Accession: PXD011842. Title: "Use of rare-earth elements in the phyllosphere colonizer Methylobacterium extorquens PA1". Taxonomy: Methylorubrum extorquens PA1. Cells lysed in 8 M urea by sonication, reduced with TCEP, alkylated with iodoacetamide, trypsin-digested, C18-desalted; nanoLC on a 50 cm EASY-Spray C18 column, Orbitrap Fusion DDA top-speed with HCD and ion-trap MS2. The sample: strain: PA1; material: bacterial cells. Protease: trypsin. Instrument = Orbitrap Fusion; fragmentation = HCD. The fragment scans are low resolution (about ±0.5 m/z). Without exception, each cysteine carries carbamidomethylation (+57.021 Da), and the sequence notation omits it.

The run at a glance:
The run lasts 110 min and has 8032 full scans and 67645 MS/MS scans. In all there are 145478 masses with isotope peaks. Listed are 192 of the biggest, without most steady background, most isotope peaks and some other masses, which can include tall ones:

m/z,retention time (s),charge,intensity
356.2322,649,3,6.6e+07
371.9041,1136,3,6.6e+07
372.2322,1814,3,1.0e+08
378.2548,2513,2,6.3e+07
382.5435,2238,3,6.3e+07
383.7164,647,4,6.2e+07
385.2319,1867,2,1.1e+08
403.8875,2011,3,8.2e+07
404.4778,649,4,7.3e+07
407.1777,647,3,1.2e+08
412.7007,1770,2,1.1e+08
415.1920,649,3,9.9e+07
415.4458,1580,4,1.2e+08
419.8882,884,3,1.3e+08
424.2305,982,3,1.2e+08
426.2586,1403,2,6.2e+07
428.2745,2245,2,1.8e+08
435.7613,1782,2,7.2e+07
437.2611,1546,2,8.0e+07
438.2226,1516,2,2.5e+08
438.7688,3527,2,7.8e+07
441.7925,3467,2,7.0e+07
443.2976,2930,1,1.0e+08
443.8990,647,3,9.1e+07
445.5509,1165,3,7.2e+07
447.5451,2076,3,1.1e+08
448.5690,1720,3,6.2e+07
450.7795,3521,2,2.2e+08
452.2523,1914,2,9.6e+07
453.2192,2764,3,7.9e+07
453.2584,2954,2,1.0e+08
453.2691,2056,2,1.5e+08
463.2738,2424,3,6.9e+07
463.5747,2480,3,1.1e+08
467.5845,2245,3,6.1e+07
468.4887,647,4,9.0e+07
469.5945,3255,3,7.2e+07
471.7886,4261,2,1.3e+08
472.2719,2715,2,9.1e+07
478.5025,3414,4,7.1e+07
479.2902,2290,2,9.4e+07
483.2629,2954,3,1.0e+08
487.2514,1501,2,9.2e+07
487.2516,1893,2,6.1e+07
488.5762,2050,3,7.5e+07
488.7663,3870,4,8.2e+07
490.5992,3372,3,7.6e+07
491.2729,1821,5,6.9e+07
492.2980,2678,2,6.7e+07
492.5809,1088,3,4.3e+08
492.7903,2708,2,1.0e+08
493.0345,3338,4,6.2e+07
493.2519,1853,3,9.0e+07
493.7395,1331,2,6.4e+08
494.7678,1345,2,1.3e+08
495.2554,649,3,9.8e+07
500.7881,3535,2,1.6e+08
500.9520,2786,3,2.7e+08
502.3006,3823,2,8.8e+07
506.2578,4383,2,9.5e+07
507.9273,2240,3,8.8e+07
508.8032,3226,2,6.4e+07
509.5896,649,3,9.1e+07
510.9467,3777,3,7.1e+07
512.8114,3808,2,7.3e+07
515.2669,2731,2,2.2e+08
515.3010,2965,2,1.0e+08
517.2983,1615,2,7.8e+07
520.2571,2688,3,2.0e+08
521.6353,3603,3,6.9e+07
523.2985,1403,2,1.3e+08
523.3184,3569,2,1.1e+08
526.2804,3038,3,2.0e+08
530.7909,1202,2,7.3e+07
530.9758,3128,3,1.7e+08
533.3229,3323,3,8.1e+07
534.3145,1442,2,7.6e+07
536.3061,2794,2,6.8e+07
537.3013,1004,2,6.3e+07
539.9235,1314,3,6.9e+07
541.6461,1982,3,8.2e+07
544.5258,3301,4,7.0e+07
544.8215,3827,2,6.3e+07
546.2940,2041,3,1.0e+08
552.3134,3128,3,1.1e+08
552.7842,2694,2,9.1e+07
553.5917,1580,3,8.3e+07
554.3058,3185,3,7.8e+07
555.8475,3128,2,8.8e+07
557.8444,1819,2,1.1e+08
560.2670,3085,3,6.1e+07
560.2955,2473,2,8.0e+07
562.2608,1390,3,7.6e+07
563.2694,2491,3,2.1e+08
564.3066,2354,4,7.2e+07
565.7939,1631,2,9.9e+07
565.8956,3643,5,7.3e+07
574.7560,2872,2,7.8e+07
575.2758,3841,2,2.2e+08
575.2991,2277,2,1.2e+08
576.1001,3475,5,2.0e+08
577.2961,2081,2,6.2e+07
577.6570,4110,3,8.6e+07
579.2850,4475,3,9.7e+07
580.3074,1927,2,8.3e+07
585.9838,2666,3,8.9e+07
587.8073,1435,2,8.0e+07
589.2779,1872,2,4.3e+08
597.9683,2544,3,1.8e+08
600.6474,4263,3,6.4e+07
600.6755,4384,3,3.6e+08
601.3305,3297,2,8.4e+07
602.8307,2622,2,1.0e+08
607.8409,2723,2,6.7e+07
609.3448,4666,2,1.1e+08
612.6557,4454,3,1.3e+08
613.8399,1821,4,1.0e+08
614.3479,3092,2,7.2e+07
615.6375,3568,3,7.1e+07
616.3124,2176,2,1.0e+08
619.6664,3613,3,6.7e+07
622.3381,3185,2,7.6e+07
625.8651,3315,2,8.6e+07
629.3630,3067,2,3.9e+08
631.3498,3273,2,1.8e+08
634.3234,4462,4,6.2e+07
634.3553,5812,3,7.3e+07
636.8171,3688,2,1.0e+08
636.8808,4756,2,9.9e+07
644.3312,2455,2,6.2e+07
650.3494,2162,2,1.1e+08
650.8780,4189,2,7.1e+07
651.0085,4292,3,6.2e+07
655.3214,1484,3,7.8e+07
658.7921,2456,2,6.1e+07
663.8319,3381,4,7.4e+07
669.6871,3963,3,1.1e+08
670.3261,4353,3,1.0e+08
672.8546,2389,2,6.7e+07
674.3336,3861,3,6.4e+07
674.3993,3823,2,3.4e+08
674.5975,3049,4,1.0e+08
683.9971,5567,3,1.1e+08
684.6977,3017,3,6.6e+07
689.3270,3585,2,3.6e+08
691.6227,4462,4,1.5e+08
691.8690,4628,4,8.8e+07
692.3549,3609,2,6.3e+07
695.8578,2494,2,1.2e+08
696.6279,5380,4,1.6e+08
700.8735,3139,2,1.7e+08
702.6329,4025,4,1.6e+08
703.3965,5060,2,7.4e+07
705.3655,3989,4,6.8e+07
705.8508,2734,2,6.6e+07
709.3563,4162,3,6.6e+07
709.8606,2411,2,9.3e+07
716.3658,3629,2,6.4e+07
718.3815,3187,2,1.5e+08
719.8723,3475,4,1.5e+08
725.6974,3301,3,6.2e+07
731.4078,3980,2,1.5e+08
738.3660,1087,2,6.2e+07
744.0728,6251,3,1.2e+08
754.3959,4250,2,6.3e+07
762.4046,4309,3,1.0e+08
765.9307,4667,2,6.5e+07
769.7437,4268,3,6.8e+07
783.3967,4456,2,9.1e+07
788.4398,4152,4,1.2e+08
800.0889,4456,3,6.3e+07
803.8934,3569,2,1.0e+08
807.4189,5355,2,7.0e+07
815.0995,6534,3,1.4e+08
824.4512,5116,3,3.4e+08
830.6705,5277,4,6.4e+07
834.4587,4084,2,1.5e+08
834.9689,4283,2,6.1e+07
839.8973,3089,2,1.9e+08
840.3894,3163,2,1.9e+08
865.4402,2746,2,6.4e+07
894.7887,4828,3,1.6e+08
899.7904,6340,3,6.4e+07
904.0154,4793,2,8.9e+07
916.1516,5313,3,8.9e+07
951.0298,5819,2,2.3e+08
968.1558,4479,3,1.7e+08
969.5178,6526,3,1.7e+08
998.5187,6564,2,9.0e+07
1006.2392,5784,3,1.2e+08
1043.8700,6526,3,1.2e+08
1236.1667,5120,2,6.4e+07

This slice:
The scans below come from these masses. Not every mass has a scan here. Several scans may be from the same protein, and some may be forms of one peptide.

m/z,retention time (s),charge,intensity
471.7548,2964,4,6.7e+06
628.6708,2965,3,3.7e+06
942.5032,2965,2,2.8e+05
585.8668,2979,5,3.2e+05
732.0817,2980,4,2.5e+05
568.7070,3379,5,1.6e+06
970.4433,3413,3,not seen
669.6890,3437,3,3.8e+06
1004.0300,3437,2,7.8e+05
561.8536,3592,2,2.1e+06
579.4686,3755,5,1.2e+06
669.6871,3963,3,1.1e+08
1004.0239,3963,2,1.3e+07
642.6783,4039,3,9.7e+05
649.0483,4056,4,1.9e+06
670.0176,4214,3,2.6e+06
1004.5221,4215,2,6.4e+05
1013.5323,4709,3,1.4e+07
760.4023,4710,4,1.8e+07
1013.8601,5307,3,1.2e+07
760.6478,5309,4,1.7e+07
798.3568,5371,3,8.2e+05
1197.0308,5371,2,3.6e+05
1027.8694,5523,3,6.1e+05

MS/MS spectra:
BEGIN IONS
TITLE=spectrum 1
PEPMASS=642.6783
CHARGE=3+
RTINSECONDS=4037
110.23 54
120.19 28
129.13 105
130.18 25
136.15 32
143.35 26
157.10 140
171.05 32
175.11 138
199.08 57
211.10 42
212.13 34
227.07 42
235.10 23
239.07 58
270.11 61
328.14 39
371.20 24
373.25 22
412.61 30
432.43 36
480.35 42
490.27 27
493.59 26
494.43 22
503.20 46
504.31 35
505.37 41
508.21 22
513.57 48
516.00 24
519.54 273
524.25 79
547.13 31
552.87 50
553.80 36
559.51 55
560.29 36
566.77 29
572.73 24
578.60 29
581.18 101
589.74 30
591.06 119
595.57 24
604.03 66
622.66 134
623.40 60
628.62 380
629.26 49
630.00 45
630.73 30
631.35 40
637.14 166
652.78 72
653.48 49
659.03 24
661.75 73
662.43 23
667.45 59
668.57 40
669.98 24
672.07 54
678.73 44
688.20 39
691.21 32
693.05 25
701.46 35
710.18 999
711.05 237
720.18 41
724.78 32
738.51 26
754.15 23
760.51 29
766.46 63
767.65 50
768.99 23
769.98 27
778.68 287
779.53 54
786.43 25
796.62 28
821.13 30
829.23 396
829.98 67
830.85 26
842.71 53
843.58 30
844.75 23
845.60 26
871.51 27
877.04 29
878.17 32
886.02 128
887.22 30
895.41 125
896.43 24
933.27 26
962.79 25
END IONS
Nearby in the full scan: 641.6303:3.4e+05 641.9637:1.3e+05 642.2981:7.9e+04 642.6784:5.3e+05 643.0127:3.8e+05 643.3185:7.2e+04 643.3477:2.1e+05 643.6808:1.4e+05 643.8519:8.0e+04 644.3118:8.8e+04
Plausible peptides: {"[Carbamyl]-LLTHPDRNGIVYTLDR": "85%", "none of these": "15%"}
From: Methanol dehydrogenase, alpha subunit (mxaF, A0A1P8QPB7, Methylorubrum extorquens)
Annotation: 710.18 [y12(2+)] | 829.23 [y14(2+)] | 778.68 [y13(2+)] | 519.54 [y13(3+)] | 157.10 [b1] | 175.11 [y1] | 591.06 [y15(3+)] | 129.13 [a1] | 581.18 [b10(2+)] | 766.46 [y6] | 270.11 [b2] | 667.45 [y5] | 136.15 [immonium Y] | 371.20 [b3] | 508.21 [b4]

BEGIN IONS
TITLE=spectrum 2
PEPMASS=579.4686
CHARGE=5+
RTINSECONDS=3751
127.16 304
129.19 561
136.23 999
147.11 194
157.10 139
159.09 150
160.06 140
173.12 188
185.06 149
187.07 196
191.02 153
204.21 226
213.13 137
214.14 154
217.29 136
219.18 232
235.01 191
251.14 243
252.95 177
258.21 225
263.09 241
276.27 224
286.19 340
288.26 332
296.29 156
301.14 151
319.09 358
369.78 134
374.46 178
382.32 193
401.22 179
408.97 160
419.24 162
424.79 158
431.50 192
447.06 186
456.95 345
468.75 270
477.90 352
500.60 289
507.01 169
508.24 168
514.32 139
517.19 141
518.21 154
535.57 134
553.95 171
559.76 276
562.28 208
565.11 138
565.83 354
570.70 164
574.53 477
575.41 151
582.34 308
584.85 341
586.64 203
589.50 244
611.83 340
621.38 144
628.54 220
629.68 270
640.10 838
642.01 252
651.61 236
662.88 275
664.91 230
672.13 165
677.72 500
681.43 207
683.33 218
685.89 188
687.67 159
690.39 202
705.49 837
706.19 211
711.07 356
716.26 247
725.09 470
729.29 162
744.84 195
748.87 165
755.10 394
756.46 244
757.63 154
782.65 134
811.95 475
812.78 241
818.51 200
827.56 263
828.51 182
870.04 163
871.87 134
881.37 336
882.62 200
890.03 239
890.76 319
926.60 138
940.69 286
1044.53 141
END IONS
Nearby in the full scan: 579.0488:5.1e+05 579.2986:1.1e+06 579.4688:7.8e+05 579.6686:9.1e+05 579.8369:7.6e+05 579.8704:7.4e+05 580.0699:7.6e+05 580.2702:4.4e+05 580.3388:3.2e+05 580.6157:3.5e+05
Plausible peptides: {"TPHDEWDYAGVNVMMLSEQKDKDGK": "99%"}
From: Methanol dehydrogenase, alpha subunit (mxaF, A0A1P8QPB7, Methylorubrum extorquens)
Annotation: 136.23 [immonium Y] | 640.10 [y11(2+)] | 705.49 [y12(2+)] | 129.19 [y1-18] | 574.53 [y10(2+) or y15(3+)] | 811.95 [y14(2+)] | 755.10 [y13(2+)] | 319.09 [y3] | 881.37 [b7] | 890.03 [y16(2+)] | 204.21 [y2] | 562.28 [y5] | 690.39 [y6] | 818.51 [y7] | 147.11 [y1] | 447.06 [y4] | 159.09 [immonium W] | 1044.53 [b8]

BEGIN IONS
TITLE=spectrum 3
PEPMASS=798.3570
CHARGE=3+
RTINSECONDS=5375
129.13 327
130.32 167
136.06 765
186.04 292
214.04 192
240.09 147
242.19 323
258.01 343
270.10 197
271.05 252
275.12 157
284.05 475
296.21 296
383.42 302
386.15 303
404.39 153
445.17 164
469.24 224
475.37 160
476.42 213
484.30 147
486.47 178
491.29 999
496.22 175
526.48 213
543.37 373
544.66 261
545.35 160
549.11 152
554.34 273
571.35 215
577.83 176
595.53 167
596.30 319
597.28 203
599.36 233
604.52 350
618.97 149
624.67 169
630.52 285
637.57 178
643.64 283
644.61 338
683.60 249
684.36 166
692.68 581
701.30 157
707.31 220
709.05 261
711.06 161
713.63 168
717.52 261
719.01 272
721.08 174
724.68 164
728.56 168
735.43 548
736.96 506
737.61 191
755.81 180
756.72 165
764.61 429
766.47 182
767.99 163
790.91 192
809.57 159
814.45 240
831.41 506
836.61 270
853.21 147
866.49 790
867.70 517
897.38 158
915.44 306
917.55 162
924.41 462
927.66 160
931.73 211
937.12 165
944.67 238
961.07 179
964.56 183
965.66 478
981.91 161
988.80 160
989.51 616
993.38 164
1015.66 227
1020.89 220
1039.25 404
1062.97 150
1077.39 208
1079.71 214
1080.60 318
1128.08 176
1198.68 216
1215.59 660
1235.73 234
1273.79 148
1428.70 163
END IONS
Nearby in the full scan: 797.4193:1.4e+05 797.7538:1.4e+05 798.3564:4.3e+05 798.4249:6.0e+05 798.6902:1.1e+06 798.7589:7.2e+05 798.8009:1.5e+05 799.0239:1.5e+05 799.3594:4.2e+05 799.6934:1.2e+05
Plausible peptides: {"[Carbamyl]-TPHDEWDYAGVNVMMLSEQK": "45%", "none of these": "55%"}
From: Methanol dehydrogenase, alpha subunit (mxaF, A0A1P8QPB7, Methylorubrum extorquens), if the peptide is right
Annotation: 491.29 [y4] | 866.49 [y7] | 136.06 [immonium Y] | 1215.59 [b10] | 735.43 [y6] | 965.66 [y8] | 924.41 [b7] | 764.61 [b13(2+)] | 604.52 [y5] | 129.13 [y1-18] | 242.19 [b2] | 1235.73 [y11] | 599.36 [b10-18(2+)] | 1079.71 [y9] | 1428.70 [b12] | 275.12 [y2] | 404.39 [y3]

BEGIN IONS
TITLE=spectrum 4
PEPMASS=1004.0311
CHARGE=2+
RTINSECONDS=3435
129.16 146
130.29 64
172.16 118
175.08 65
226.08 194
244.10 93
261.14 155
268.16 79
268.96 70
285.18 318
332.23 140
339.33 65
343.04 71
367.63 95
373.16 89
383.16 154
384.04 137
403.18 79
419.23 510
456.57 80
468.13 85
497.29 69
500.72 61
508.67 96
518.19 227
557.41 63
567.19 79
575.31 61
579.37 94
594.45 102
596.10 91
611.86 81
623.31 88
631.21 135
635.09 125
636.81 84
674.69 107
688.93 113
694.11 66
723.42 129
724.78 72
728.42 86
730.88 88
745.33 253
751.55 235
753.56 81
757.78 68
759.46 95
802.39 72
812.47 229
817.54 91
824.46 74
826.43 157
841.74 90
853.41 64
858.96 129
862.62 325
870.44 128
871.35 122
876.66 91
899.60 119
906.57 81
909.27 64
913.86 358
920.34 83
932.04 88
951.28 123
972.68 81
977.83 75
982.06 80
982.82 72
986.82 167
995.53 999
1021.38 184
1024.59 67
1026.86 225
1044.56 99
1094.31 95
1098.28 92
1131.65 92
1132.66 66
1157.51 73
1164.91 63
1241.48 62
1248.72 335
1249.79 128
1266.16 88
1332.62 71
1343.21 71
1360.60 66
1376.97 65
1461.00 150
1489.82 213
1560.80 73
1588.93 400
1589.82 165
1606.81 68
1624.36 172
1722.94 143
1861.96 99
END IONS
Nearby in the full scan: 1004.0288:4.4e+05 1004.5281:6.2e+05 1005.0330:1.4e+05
Plausible peptides: {"NGIVYTLDRTDGALVSANK": "99%"}
From: Methanol dehydrogenase, alpha subunit (mxaF, A0A1P8QPB7, Methylorubrum extorquens)
Annotation: 419.23 [y4] | 1588.93 [b15] | 1248.72 [b11] | 285.18 [b3] | 812.47 [y15(2+)] | 518.19 [y5] | 1489.82 [b14] | 1589.82 [b15 isotope] | 261.14 [y2] | 129.16 [y1-18] | 1722.94 [y16] | 332.23 [y3] | 1249.79 [b11 isotope] | 172.16 [b2] | 688.93 [b13(2+)] | 759.46 [y8] | 244.10 [y2-17] | 1131.65 [y11] | 730.88 [y14(2+)] | 268.16 [b3-17] | 1560.80 [a15] | 1606.81 [y15-17] | 1132.66 [y11 isotope] | 557.41 [y11-18(2+)]

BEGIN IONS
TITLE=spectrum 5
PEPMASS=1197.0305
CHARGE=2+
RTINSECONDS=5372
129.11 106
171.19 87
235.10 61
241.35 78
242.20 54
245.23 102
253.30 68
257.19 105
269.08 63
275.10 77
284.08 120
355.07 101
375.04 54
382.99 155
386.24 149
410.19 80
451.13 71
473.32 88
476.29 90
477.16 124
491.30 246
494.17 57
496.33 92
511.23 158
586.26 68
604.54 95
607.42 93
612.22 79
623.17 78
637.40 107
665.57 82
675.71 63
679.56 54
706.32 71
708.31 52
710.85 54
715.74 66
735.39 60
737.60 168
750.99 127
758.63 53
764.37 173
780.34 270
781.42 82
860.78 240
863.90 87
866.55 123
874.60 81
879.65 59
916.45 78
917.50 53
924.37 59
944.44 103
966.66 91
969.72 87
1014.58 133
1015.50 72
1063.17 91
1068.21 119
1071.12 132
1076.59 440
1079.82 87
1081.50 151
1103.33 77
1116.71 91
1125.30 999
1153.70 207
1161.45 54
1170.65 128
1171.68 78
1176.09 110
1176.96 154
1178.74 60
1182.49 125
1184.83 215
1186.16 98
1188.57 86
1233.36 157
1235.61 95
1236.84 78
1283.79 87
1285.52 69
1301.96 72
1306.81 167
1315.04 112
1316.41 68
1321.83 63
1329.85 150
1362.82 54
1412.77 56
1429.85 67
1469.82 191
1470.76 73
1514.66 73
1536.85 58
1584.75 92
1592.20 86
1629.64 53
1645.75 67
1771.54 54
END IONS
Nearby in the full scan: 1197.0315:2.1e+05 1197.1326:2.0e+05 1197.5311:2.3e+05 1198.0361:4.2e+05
Plausible peptides: {"[Carbamyl]-TPHDEWDYAGVNVMMLSEQK": "85%", "none of these": "15%"}
From: Methanol dehydrogenase, alpha subunit (mxaF, A0A1P8QPB7, Methylorubrum extorquens)
Annotation: 1125.30 [y19(2+)] | 1076.59 [y18(2+)] | 491.30 [y4] | 1469.82 [y13] | 1306.81 [y12] | 386.24 [y3-18] | 866.55 [y7] | 129.11 [y1-18] | 257.19 [y2-18] | 1235.61 [y11] | 604.54 [y5] | 1584.75 [y14] | 476.29 [b4-18] | 473.32 [y4-18] | 1079.82 [y9] | 623.17 [b5] | 275.10 [y2] | 1470.76 [y13 isotope] | 735.39 [y6] | 1178.74 [y10] | 924.37 [b7] | 494.17 [b4]

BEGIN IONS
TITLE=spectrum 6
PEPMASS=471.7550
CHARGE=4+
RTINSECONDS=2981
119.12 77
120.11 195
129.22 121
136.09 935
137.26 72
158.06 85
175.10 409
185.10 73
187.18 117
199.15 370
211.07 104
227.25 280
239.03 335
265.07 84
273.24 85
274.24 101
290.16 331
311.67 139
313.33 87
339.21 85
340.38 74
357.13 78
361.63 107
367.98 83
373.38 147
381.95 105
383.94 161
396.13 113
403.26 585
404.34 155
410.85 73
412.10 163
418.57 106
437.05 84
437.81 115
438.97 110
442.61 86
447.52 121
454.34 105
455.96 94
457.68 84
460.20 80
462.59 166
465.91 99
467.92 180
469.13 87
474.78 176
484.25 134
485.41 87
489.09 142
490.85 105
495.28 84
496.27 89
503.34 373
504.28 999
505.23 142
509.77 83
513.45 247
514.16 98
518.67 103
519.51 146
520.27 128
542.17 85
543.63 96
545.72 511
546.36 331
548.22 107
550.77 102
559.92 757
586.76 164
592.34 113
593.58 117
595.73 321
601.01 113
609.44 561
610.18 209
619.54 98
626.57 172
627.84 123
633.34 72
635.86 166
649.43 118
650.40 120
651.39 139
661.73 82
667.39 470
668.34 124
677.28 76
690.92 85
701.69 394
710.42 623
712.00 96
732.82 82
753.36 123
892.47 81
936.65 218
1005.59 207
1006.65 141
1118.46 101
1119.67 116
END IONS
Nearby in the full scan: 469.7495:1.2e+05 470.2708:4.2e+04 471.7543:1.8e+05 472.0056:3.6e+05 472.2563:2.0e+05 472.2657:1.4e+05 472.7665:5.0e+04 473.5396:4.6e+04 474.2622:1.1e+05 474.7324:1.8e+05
Compared with scan 1, the neutral mass is about 42.02 Da lighter. Shared peaks include that scan's y1, y5 and y12(2+). Shifted by that mass, divided by the ion's charge: that scan's b10(2+) to 559.92.
Plausible peptides: {"LLTHPDRN[Deamidated]GIVYTLDR": "98%"}
From: Methanol dehydrogenase, alpha subunit (mxaF, A0A1P8QPB7, Methylorubrum extorquens)
Annotation: 504.28 [y4] | 136.09 [immonium Y] | 559.92 [b10(2+)] | 710.42 [y12(2+)] | 403.26 [y3] | 609.44 [b11(2+)] | 667.39 [y5] | 175.10 [y1] | 503.34 [b9(2+)] | 199.15 [a2] | 290.16 [y2] | 227.25 [b2] | 1005.59 [b9] | 474.78 [b8(2+)] | 383.94 [y6(2+)] | 404.34 [y3 isotope] | 505.23 [y4 isotope] | 1006.65 [b9 isotope] | 668.34 [y5 isotope] | 650.40 [y5-17] | 649.43 [a6 or y5-18] | 339.21 [b6(2+)] | 690.92 [b12(2+)] | 677.28 [b6]

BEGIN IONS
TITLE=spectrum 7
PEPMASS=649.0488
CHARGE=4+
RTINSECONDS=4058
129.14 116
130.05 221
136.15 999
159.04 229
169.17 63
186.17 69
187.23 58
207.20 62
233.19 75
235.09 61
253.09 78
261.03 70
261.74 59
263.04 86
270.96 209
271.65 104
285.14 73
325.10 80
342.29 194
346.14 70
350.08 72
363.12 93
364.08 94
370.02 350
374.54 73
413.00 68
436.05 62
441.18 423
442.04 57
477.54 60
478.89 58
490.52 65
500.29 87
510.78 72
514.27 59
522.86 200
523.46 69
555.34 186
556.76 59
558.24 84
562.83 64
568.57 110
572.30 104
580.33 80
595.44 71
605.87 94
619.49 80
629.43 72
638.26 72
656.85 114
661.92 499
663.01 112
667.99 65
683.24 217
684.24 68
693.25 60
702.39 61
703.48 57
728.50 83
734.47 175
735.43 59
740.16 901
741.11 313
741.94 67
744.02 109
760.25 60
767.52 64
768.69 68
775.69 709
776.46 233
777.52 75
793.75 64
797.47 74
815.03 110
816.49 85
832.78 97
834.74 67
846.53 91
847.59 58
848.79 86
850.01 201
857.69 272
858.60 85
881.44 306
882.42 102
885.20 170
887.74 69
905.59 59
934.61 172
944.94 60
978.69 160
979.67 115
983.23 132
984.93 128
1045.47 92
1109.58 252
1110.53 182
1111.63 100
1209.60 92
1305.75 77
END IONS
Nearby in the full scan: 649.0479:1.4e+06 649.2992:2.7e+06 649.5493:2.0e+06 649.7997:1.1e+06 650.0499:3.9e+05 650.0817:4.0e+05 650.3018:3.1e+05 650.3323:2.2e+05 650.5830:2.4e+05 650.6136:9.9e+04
Against scan 2, this peptide measures about 300.14 Da lighter. Shared peaks include scan 2's b7. Moved by the same mass, divided by the ion's charge: that scan's y12(2+) to 555.34 (y9(2+) here), y14(2+) to 661.92 (y11(2+) here), y16(2+) to 740.16 (y13(2+) here).
Plausible peptides: {"TPHDEWDYAGVNVMMLSEQKDK": "99%"}
From: Methanol dehydrogenase, alpha subunit (mxaF, A0A1P8QPB7, Methylorubrum extorquens)
Annotation: 136.15 [immonium Y] | 740.16 [y13(2+)] | 775.69 [y14(2+)] | 661.92 [y11(2+)] | 441.18 [b7(2+)] | 881.44 [b7] | 1109.58 [y9] | 159.04 [immonium W] | 522.86 [b8(2+)] | 555.34 [y9(2+)] | 1110.53 [y9 isotope] | 734.47 [y6] | 978.69 [y8] | 129.14 [y1-18] | 979.67 [y8 isotope] | 882.42 [b7 isotope] | 500.29 [y4-18] | 558.24 [b9(2+)] | 580.33 [b5] | 629.43 [y5-18] | 735.43 [y6 isotope]

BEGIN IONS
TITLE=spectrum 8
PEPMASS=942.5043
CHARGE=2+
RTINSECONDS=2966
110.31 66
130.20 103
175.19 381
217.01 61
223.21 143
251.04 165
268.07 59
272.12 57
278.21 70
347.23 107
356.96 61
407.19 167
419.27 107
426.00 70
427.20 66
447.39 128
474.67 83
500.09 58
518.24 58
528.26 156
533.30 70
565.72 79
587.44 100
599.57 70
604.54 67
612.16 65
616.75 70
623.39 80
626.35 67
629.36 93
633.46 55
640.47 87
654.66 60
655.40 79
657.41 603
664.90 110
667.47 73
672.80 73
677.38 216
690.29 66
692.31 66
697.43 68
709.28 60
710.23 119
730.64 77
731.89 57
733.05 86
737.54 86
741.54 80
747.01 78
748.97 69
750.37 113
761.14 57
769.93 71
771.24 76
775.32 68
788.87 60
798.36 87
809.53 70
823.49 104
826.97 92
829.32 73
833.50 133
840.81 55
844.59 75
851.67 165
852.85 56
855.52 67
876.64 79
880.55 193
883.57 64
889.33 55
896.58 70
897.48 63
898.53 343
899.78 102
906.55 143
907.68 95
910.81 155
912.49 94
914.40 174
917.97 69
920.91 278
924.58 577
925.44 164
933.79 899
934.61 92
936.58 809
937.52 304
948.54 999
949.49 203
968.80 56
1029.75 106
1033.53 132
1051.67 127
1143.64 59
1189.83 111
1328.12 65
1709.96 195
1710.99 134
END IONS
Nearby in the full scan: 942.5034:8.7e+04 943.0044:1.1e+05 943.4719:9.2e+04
The same neutral mass as scan 6, in a different charge state and at about the same time. The peaks in common include that scan's b6, y1 and y5.
Plausible peptides: {"LLTHPDRN[Deamidated]GIVYTLDR": "95%"}
From: Methanol dehydrogenase, alpha subunit (mxaF, A0A1P8QPB7, Methylorubrum extorquens)
Annotation: 948.54 [b8] | 933.79 [parent-18(2+)] | 936.58 [y8] | 175.19 [y1] | 937.52 [y8 isotope] | 677.38 [b6] | 949.49 [b8 isotope] | 1709.96 [b15] | 1710.99 [b15 isotope] | 833.50 [b7] | 1033.53 [y9-18] | 447.39 [b4-18] | 1051.67 [y9] | 741.54 [b13(2+)] | 667.47 [y5] | 855.52 [b15(2+)] | 604.54 [y10(2+)] | 272.12 [y2-18]

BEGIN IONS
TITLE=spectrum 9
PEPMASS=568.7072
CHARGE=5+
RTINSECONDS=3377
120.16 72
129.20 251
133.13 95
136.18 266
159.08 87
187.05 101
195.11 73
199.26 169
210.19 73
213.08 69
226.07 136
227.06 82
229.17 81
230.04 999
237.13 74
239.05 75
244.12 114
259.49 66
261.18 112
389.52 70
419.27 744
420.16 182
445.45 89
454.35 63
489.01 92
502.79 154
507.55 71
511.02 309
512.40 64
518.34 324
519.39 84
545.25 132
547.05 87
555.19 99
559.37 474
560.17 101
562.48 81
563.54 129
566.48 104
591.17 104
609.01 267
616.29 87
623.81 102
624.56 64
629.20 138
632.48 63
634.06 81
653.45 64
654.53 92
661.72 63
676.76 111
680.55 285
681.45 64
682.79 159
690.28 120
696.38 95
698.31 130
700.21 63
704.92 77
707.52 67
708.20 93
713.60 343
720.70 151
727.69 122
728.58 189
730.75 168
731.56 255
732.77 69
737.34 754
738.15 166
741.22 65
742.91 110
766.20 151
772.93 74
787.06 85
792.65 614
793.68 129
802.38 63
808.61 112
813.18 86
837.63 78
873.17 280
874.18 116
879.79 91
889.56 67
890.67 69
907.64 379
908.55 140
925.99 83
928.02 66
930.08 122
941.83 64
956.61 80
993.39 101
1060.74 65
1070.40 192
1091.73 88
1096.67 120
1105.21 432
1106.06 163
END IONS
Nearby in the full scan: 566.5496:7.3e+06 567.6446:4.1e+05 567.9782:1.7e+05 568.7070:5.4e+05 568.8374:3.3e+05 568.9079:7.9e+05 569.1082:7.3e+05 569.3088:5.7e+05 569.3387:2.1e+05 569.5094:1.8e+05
Compared with scan 4, the neutral mass is about 832.45 Da heavier. The peaks in common include that scan's y2, y4, y5 and y14(2+). Shifted by that mass, divided by the ion's charge: that scan's b13(2+) to 1105.21 (b20(2+) here).
Plausible peptides: {"LLTHPDRNGIVYTLDRTDGALVSANK": "99%"}
From: Methanol dehydrogenase, alpha subunit (mxaF, A0A1P8QPB7, Methylorubrum extorquens)
Annotation: 737.34 [b20(3+)] | 419.27 [y4] | 792.65 [y22(3+)] | 559.37 [b10(2+)] | 1105.21 [b20(2+)] | 713.60 [b19(3+)] | 518.34 [y5] | 680.55 [y13(2+)] | 609.01 [b11(2+)] | 136.18 [immonium Y] | 129.20 [y1-18] | 420.16 [y4 isotope] | 199.26 [a2] | 730.75 [y14(2+)] | 502.79 [b9(2+)] | 244.12 [y2-17] | 261.18 [y2] | 566.48 [y11(2+)] | 519.39 [y5 isotope] | 562.48 [b5]

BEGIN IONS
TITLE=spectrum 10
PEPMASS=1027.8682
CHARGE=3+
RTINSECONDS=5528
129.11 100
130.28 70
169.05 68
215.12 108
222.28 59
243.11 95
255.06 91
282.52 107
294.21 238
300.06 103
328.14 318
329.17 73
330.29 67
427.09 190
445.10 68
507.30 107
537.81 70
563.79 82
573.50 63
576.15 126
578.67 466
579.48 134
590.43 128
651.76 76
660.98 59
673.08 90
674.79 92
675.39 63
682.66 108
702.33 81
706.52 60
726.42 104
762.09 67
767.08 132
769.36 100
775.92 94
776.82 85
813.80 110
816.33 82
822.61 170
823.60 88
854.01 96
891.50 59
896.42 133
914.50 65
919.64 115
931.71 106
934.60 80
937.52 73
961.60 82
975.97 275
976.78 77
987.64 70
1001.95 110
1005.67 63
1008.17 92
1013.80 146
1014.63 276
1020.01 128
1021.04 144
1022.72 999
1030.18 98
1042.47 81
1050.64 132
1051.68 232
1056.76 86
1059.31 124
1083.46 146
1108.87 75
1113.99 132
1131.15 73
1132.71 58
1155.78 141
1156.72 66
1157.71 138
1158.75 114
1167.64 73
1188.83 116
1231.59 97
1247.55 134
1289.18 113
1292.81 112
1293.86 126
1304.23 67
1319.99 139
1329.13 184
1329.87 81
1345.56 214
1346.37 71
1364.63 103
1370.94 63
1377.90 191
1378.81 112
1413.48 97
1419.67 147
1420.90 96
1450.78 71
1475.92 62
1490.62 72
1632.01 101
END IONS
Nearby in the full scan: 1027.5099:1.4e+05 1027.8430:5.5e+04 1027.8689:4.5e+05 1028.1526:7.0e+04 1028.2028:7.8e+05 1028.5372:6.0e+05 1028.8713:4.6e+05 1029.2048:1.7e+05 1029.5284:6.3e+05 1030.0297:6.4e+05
Plausible peptides: {"[Carbamyl]-NGIVYTLDRTDGALVSANKLDDTVNVFK": "85%", "none of these": "15%"}
From: Methanol dehydrogenase, alpha subunit (mxaF, A0A1P8QPB7, Methylorubrum extorquens)
Annotation: 578.67 [y16(3+)] | 328.14 [b3] | 294.21 [y2] | 1377.90 [y25(2+)] | 427.09 [b4] | 822.61 [y7] | 1419.67 [b13] | 896.42 [y17(2+)] | 1050.64 [y9] | 767.08 [b14(2+)] | 590.43 [b5] | 1292.81 [y11] | 215.12 [b2] | 682.66 [y12(2+)] | 507.30 [y4] | 300.06 [a3] | 1632.01 [b15] | 129.11 [y1-18] | 674.79 [b12(2+)] | 823.60 [y7 isotope] | 816.33 [b15(2+)] | 937.52 [y8] | 1450.78 [y13]

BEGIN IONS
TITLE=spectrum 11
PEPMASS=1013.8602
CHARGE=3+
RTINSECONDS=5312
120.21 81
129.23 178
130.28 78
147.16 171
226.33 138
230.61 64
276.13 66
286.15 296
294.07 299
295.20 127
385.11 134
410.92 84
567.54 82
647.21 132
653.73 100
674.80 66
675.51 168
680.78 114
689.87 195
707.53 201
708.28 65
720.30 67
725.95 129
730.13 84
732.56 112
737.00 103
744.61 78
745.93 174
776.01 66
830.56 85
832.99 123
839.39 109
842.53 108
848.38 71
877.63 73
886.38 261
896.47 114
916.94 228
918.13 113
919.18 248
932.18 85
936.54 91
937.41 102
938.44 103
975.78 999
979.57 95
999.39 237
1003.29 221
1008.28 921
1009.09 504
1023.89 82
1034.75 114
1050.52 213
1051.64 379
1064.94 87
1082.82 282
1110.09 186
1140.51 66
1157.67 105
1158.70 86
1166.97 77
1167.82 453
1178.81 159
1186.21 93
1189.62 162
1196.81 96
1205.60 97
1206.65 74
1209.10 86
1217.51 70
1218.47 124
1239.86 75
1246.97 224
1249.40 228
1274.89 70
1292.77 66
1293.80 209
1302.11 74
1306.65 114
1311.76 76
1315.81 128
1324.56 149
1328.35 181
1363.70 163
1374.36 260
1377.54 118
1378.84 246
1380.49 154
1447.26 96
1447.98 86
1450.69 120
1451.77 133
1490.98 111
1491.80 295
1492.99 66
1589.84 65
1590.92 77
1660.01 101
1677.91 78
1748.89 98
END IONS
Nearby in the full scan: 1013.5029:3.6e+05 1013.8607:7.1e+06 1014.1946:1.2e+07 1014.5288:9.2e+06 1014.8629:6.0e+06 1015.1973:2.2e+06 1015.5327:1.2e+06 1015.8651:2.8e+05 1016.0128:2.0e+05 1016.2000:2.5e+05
Relative to scan 10, the neutral mass is about 42.02 Da lighter. Recurring here: that scan's y2, y8, y9, y11, y13 and y17(2+). Shifted by that mass, divided by the ion's charge: scan 10's b3 to 286.15, b4 to 385.11, b12(2+) to 653.73, b13 to 1377.54, b14(2+) to 745.93.
Plausible peptides: {"N[Deamidated]GIVYTLDRTDGALVSANKLDDTVNVFK": "95%"}
From: Methanol dehydrogenase, alpha subunit (mxaF, A0A1P8QPB7, Methylorubrum extorquens)
Annotation: 975.78 [y27(3+)] | 1008.28 [parent-18(3+)] | 1051.64 [b20(2+)] | 294.07 [y2] | 286.15 [b3] | 1249.40 [b11] | 1246.97 [y23(2+)] | 1050.52 [y9] | 707.53 [y6] | 1328.35 [y24(2+)] | 745.93 [b14(2+)] | 147.16 [y1] | 1363.70 [y12] | 1178.81 [y10] | 1324.56 [b25(2+)] | 385.11 [b4] | 1451.77 [y13 isotope] | 725.95 [y13(2+)] | 1450.69 [y13] | 1377.54 [b13] | 896.47 [y17(2+)] | 1306.65 [b12] | 737.00 [b14-18(2+)] | 937.41 [y8] | 653.73 [b12(2+)] | 1447.26 [b27(2+)] | 120.21 [immonium F] | 1166.97 [b22(2+)] | 1590.92 [b15 isotope] | 1217.51 [b23(2+)] | 1292.77 [y11] | 276.13 [y2-18] | 1589.84 [b15]

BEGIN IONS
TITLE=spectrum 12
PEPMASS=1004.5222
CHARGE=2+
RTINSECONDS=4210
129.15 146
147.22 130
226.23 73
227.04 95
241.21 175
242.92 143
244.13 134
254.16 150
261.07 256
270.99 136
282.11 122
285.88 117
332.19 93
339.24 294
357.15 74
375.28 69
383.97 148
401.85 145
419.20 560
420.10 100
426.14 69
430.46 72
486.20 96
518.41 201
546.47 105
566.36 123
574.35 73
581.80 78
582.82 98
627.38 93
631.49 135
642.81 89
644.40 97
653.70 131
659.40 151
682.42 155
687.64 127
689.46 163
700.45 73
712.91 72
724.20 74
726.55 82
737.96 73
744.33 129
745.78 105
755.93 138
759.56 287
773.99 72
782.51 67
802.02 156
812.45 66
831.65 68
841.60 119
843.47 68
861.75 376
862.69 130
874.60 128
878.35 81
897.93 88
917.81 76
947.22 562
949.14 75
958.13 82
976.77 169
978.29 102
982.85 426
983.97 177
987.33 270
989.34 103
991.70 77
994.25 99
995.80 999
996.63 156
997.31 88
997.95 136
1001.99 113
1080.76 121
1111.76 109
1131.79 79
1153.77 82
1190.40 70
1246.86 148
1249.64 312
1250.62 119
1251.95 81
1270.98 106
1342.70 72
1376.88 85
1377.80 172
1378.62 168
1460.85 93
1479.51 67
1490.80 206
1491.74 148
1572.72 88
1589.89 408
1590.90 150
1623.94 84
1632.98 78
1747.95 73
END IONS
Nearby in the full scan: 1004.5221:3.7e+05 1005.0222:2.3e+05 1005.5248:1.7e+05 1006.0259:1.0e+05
Relative to scan 4, this peptide measures about 0.98 Da heavier. Recurring here: that scan's y2, y3, y4, y5, y8, y11 and y15(2+).
Plausible peptides: {"N[Deamidated]GIVYTLDRTDGALVSANK": "98%"}
From: Methanol dehydrogenase, alpha subunit (mxaF, A0A1P8QPB7, Methylorubrum extorquens)
Annotation: 995.80 [parent-18(2+)] | 947.22 [y18(2+)] | 419.20 [y4] | 1589.89 [b15] | 861.75 [y16(2+)] | 1249.64 [b11] | 759.56 [y8] | 261.07 [y2] | 1490.80 [b14] | 518.41 [y5] | 1377.80 [b13] | 1378.62 [b13 isotope] | 1590.90 [b15 isotope] | 1491.74 [b14 isotope] | 1246.86 [y12] | 129.15 [y1-18] | 631.49 [y6] | 147.22 [y1] | 744.33 [b7-18] | 874.60 [y9] | 566.36 [y11(2+)] | 1250.62 [b11 isotope] | 420.10 [y4 isotope] | 332.19 [y3] | 1460.85 [y14] | 1623.94 [y15] | 1131.79 [y11] | 357.15 [a4] | 1747.95 [b17] | 1342.70 [y13-17] | 812.45 [y15(2+)]

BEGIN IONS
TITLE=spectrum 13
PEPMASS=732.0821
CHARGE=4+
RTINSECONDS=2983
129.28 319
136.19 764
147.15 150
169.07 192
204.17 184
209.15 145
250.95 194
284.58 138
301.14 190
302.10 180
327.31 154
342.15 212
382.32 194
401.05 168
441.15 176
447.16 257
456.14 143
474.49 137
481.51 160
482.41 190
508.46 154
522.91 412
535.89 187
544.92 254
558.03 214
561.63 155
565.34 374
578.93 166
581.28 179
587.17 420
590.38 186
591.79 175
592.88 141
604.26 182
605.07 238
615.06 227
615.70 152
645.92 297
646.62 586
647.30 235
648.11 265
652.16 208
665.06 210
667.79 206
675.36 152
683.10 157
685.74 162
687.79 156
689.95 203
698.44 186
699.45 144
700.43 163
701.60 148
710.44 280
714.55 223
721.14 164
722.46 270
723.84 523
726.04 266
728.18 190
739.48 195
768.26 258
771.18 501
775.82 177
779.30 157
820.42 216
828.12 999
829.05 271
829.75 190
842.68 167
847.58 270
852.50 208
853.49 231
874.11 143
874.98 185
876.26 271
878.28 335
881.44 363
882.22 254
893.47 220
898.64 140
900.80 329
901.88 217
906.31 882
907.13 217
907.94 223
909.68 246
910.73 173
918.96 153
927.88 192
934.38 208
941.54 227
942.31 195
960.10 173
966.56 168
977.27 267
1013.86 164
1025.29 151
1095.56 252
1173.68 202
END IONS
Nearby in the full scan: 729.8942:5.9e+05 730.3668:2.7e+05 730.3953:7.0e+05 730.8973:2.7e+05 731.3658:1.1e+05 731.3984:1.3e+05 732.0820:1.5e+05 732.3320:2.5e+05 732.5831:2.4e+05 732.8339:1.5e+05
Compared with scan 2, this peptide measures about 31.99 Da heavier. Shared peaks include scan 2's b7, y1, y2 and y4. Shifted by that mass, divided by the ion's charge: scan 2's y13(2+) to 771.18, y14(2+) to 828.12, y16(2+) to 906.31.
Plausible peptides: {"TPHDEWDYAGVNVM[Oxidation]M[Oxidation]LSEQKDKDGK": "99%"}
From: Methanol dehydrogenase, alpha subunit (mxaF, A0A1P8QPB7, Methylorubrum extorquens)
Annotation: 828.12 [y14(2+)] | 906.31 [y16(2+)] | 136.19 [immonium Y] | 771.18 [y13(2+)] | 587.17 [b10(2+)] | 522.91 [b8(2+)] | 881.44 [b7] | 447.16 [y4] | 941.54 [y17(2+)] | 1173.68 [y20(2+) or b20-18(2+)] | 204.17 [y2] | 147.15 [y1]

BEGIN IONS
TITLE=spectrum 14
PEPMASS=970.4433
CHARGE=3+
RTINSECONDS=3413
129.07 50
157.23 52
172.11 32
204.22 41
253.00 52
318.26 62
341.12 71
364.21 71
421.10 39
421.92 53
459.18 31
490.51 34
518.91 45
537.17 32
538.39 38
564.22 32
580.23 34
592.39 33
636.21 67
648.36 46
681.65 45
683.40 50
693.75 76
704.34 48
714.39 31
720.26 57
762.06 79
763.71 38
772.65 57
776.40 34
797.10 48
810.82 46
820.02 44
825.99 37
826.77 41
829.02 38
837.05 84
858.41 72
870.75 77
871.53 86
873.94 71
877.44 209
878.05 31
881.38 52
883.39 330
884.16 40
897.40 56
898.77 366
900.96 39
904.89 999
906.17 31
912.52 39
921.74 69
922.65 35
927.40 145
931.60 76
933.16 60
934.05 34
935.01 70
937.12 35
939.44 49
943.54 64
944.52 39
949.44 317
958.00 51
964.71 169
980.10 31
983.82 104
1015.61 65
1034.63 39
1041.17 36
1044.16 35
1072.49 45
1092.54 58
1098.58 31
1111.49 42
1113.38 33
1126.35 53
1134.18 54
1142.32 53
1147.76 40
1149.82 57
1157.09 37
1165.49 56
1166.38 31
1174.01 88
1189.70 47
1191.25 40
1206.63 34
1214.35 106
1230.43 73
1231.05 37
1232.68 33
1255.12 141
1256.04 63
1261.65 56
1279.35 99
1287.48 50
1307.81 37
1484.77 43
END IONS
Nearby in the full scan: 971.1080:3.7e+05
Plausible peptides: {"TPHDEWDYAGVNVM[Oxidation]MLSEQKDKDGK": "45%", "TPHDEWDYAGVNVMM[Oxidation]LSEQKDKDGK": "45%"}
The doubt is over which residue is modified.
From: Methanol dehydrogenase, alpha subunit (mxaF, A0A1P8QPB7, Methylorubrum extorquens)
Annotation for the leading candidate: 904.89 [y23(3+)] | 898.77 [y23-18(3+) or y23-17(3+)] | 964.71 [parent-18(3+)] | 881.38 [b7] | 1072.49 [y19(2+)] | 820.02 [y14(2+)] | 1484.77 [b13] | 204.22 [y2] | 1034.63 [y9] | 580.23 [b5]

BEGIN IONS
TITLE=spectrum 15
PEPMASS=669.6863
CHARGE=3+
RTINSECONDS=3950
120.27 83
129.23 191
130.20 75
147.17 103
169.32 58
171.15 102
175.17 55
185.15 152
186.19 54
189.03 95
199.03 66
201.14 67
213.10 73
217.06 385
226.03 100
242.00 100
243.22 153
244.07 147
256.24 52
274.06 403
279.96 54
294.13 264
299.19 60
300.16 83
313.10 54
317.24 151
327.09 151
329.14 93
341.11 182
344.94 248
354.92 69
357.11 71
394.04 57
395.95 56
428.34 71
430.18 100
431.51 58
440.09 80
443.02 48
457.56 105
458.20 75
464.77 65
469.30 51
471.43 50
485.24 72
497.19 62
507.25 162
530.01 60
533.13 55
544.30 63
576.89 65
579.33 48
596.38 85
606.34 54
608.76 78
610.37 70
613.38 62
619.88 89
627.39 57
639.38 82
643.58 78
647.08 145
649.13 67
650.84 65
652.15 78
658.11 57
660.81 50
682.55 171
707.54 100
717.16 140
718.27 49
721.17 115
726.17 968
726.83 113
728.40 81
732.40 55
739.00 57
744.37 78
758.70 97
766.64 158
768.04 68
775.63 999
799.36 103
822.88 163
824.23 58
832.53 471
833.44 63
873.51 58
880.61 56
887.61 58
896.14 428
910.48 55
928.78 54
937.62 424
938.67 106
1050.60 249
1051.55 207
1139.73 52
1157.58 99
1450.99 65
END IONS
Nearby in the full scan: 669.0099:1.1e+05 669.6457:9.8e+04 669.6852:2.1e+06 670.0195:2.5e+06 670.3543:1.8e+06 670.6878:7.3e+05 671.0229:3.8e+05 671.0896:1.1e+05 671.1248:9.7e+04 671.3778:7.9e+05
Relative to scan 11, the neutral mass is about 1032.52 Da lighter. Recurring here: scan 11's y1, y2, y6, y8, y9, y13(2+) and y17(2+). Shifted by that mass, divided by the ion's charge: scan 11's b11 to 217.06 (b2 here), b12 to 274.06 (b3 here), b13 to 344.94 (b4 here), b22(2+) to 650.84 (b13(2+) here).
Plausible peptides: {"TDGALVSANKLDDTVNVFK": "99%"}
From: Methanol dehydrogenase, alpha subunit (mxaF, A0A1P8QPB7, Methylorubrum extorquens)
Annotation: 775.63 [y14(2+)] | 726.17 [y13(2+)] | 896.14 [y17(2+)] | 937.62 [y8] | 274.06 [b3] | 217.06 [b2] | 294.13 [y2] | 1050.60 [y9] | 344.94 [b4] | 1051.55 [y9 isotope] | 682.55 [y12(2+)] | 822.88 [y15-18(2+)] | 507.25 [y4] | 327.09 [b4-18] | 647.08 [y11(2+)] | 938.67 [y8 isotope] | 147.17 [y1] | 799.36 [b16-17(2+) or b16-18(2+)] | 707.54 [y6] | 430.18 [a5] | 189.03 [a2] | 120.27 [immonium F] | 440.09 [b5-18] | 458.20 [b5] | 199.03 [b2-18] | 650.84 [b13(2+)] | 606.34 [y5] | 469.30 [y8(2+)]

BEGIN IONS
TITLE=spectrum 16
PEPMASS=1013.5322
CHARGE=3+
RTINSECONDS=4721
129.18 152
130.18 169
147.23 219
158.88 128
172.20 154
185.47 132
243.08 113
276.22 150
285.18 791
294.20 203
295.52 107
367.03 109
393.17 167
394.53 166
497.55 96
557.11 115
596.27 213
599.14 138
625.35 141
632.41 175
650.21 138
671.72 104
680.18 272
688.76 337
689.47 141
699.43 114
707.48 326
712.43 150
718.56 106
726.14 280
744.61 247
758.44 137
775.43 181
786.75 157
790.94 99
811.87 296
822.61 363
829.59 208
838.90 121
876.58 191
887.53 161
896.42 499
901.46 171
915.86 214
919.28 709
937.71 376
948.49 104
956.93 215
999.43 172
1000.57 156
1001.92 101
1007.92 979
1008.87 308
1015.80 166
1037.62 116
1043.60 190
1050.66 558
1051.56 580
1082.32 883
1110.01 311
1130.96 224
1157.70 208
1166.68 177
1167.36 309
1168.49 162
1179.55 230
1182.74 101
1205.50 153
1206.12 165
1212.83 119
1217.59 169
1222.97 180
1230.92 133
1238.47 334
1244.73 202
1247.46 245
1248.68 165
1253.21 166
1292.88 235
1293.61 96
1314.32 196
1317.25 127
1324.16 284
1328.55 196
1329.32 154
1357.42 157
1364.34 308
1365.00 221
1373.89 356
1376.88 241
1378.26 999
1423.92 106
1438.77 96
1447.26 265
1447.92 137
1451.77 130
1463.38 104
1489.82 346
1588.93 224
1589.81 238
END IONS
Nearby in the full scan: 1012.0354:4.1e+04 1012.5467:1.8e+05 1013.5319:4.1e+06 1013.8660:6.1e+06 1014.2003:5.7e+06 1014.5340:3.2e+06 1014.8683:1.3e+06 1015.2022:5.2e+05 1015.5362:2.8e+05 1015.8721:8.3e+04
Against scan 11, the neutral mass is about 0.98 Da lighter. Recurring here: scan 11's y2, y6, y8, y9, y11, y13(2+), y17(2+) and y24(2+).
Plausible peptides: {"NGIVYTLDRTDGALVSANKLDDTVNVFK": "99%"}
From: Methanol dehydrogenase, alpha subunit (mxaF, A0A1P8QPB7, Methylorubrum extorquens)
Annotation: 1007.92 [parent-18(3+)] | 1082.32 [y20(2+)] | 285.18 [b3] | 919.28 [y25(3+)] | 1051.56 [b20(2+)] | 1050.66 [y9] | 896.42 [y17(2+)] | 937.71 [y8] | 822.61 [y7] | 1489.82 [b14] | 688.76 [b13(2+)] | 707.48 [y6] | 1364.34 [b26-18(2+)] | 726.14 [y13(2+)] | 1376.88 [b13] | 1589.81 [b15 isotope] | 1292.88 [y11] | 1588.93 [b15] | 147.23 [y1] | 956.93 [y26(3+)] | 1157.70 [b22-18(2+)] | 829.59 [b16-18(2+)] | 294.20 [y2] | 1328.55 [y24(2+)] | 876.58 [b8] | 775.43 [y14(2+)] | 1166.68 [b22(2+)] | 130.18 [y1-17] | 172.20 [b2] | 129.18 [y1-18] | 276.22 [y2-18]

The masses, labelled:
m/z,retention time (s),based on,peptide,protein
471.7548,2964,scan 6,LLTHPDRN[Deamidated]GIVYTLDR,mxaF
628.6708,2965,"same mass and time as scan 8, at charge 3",LLTHPDRN[Deamidated]GIVYTLDR,mxaF
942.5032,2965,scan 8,LLTHPDRN[Deamidated]GIVYTLDR,mxaF
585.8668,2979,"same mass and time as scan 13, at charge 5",TPHDEWDYAGVNVM[Oxidation]M[Oxidation]LSEQKDKDGK,mxaF
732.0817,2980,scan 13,TPHDEWDYAGVNVM[Oxidation]M[Oxidation]LSEQKDKDGK,mxaF
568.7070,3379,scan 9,LLTHPDRNGIVYTLDRTDGALVSANK,mxaF
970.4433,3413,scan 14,TPHDEWDYAGVNVM[Oxidation]MLSEQKDKDGK (site uncertain),mxaF
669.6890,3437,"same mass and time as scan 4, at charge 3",NGIVYTLDRTDGALVSANK,mxaF
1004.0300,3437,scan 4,NGIVYTLDRTDGALVSANK,mxaF
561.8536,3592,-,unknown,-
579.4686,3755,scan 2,TPHDEWDYAGVNVMMLSEQKDKDGK,mxaF
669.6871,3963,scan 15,TDGALVSANKLDDTVNVFK,mxaF
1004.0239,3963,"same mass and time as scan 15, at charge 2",TDGALVSANKLDDTVNVFK,mxaF
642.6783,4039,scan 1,[Carbamyl]-LLTHPDRNGIVYTLDR,mxaF
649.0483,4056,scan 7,TPHDEWDYAGVNVMMLSEQKDK,mxaF
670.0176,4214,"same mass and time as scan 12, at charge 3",N[Deamidated]GIVYTLDRTDGALVSANK,mxaF
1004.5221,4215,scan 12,N[Deamidated]GIVYTLDRTDGALVSANK,mxaF
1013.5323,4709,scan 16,NGIVYTLDRTDGALVSANKLDDTVNVFK,mxaF
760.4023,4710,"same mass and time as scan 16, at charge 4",NGIVYTLDRTDGALVSANKLDDTVNVFK,mxaF
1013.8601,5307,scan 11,N[Deamidated]GIVYTLDRTDGALVSANKLDDTVNVFK,mxaF
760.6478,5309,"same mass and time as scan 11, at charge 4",N[Deamidated]GIVYTLDRTDGALVSANKLDDTVNVFK,mxaF
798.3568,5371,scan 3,[Carbamyl]-TPHDEWDYAGVNVMMLSEQK (only a guess),"mxaF, if the peptide is right"
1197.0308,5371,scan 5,[Carbamyl]-TPHDEWDYAGVNVMMLSEQK,mxaF
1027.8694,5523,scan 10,[Carbamyl]-NGIVYTLDRTDGALVSANKLDDTVNVFK,mxaF

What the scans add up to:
- Scans 1, 2, 4, 5, 6, 7, 8, 9, 10, 11, 12, 13, 14, 15 and 16: 8 peptides of Methanol dehydrogenase, alpha subunit (mxaF, A0A1P8QPB7, Methylorubrum extorquens). These scans cover residues 324-348 and 352-386 of its 626 residues. Scan 3 may belong here too.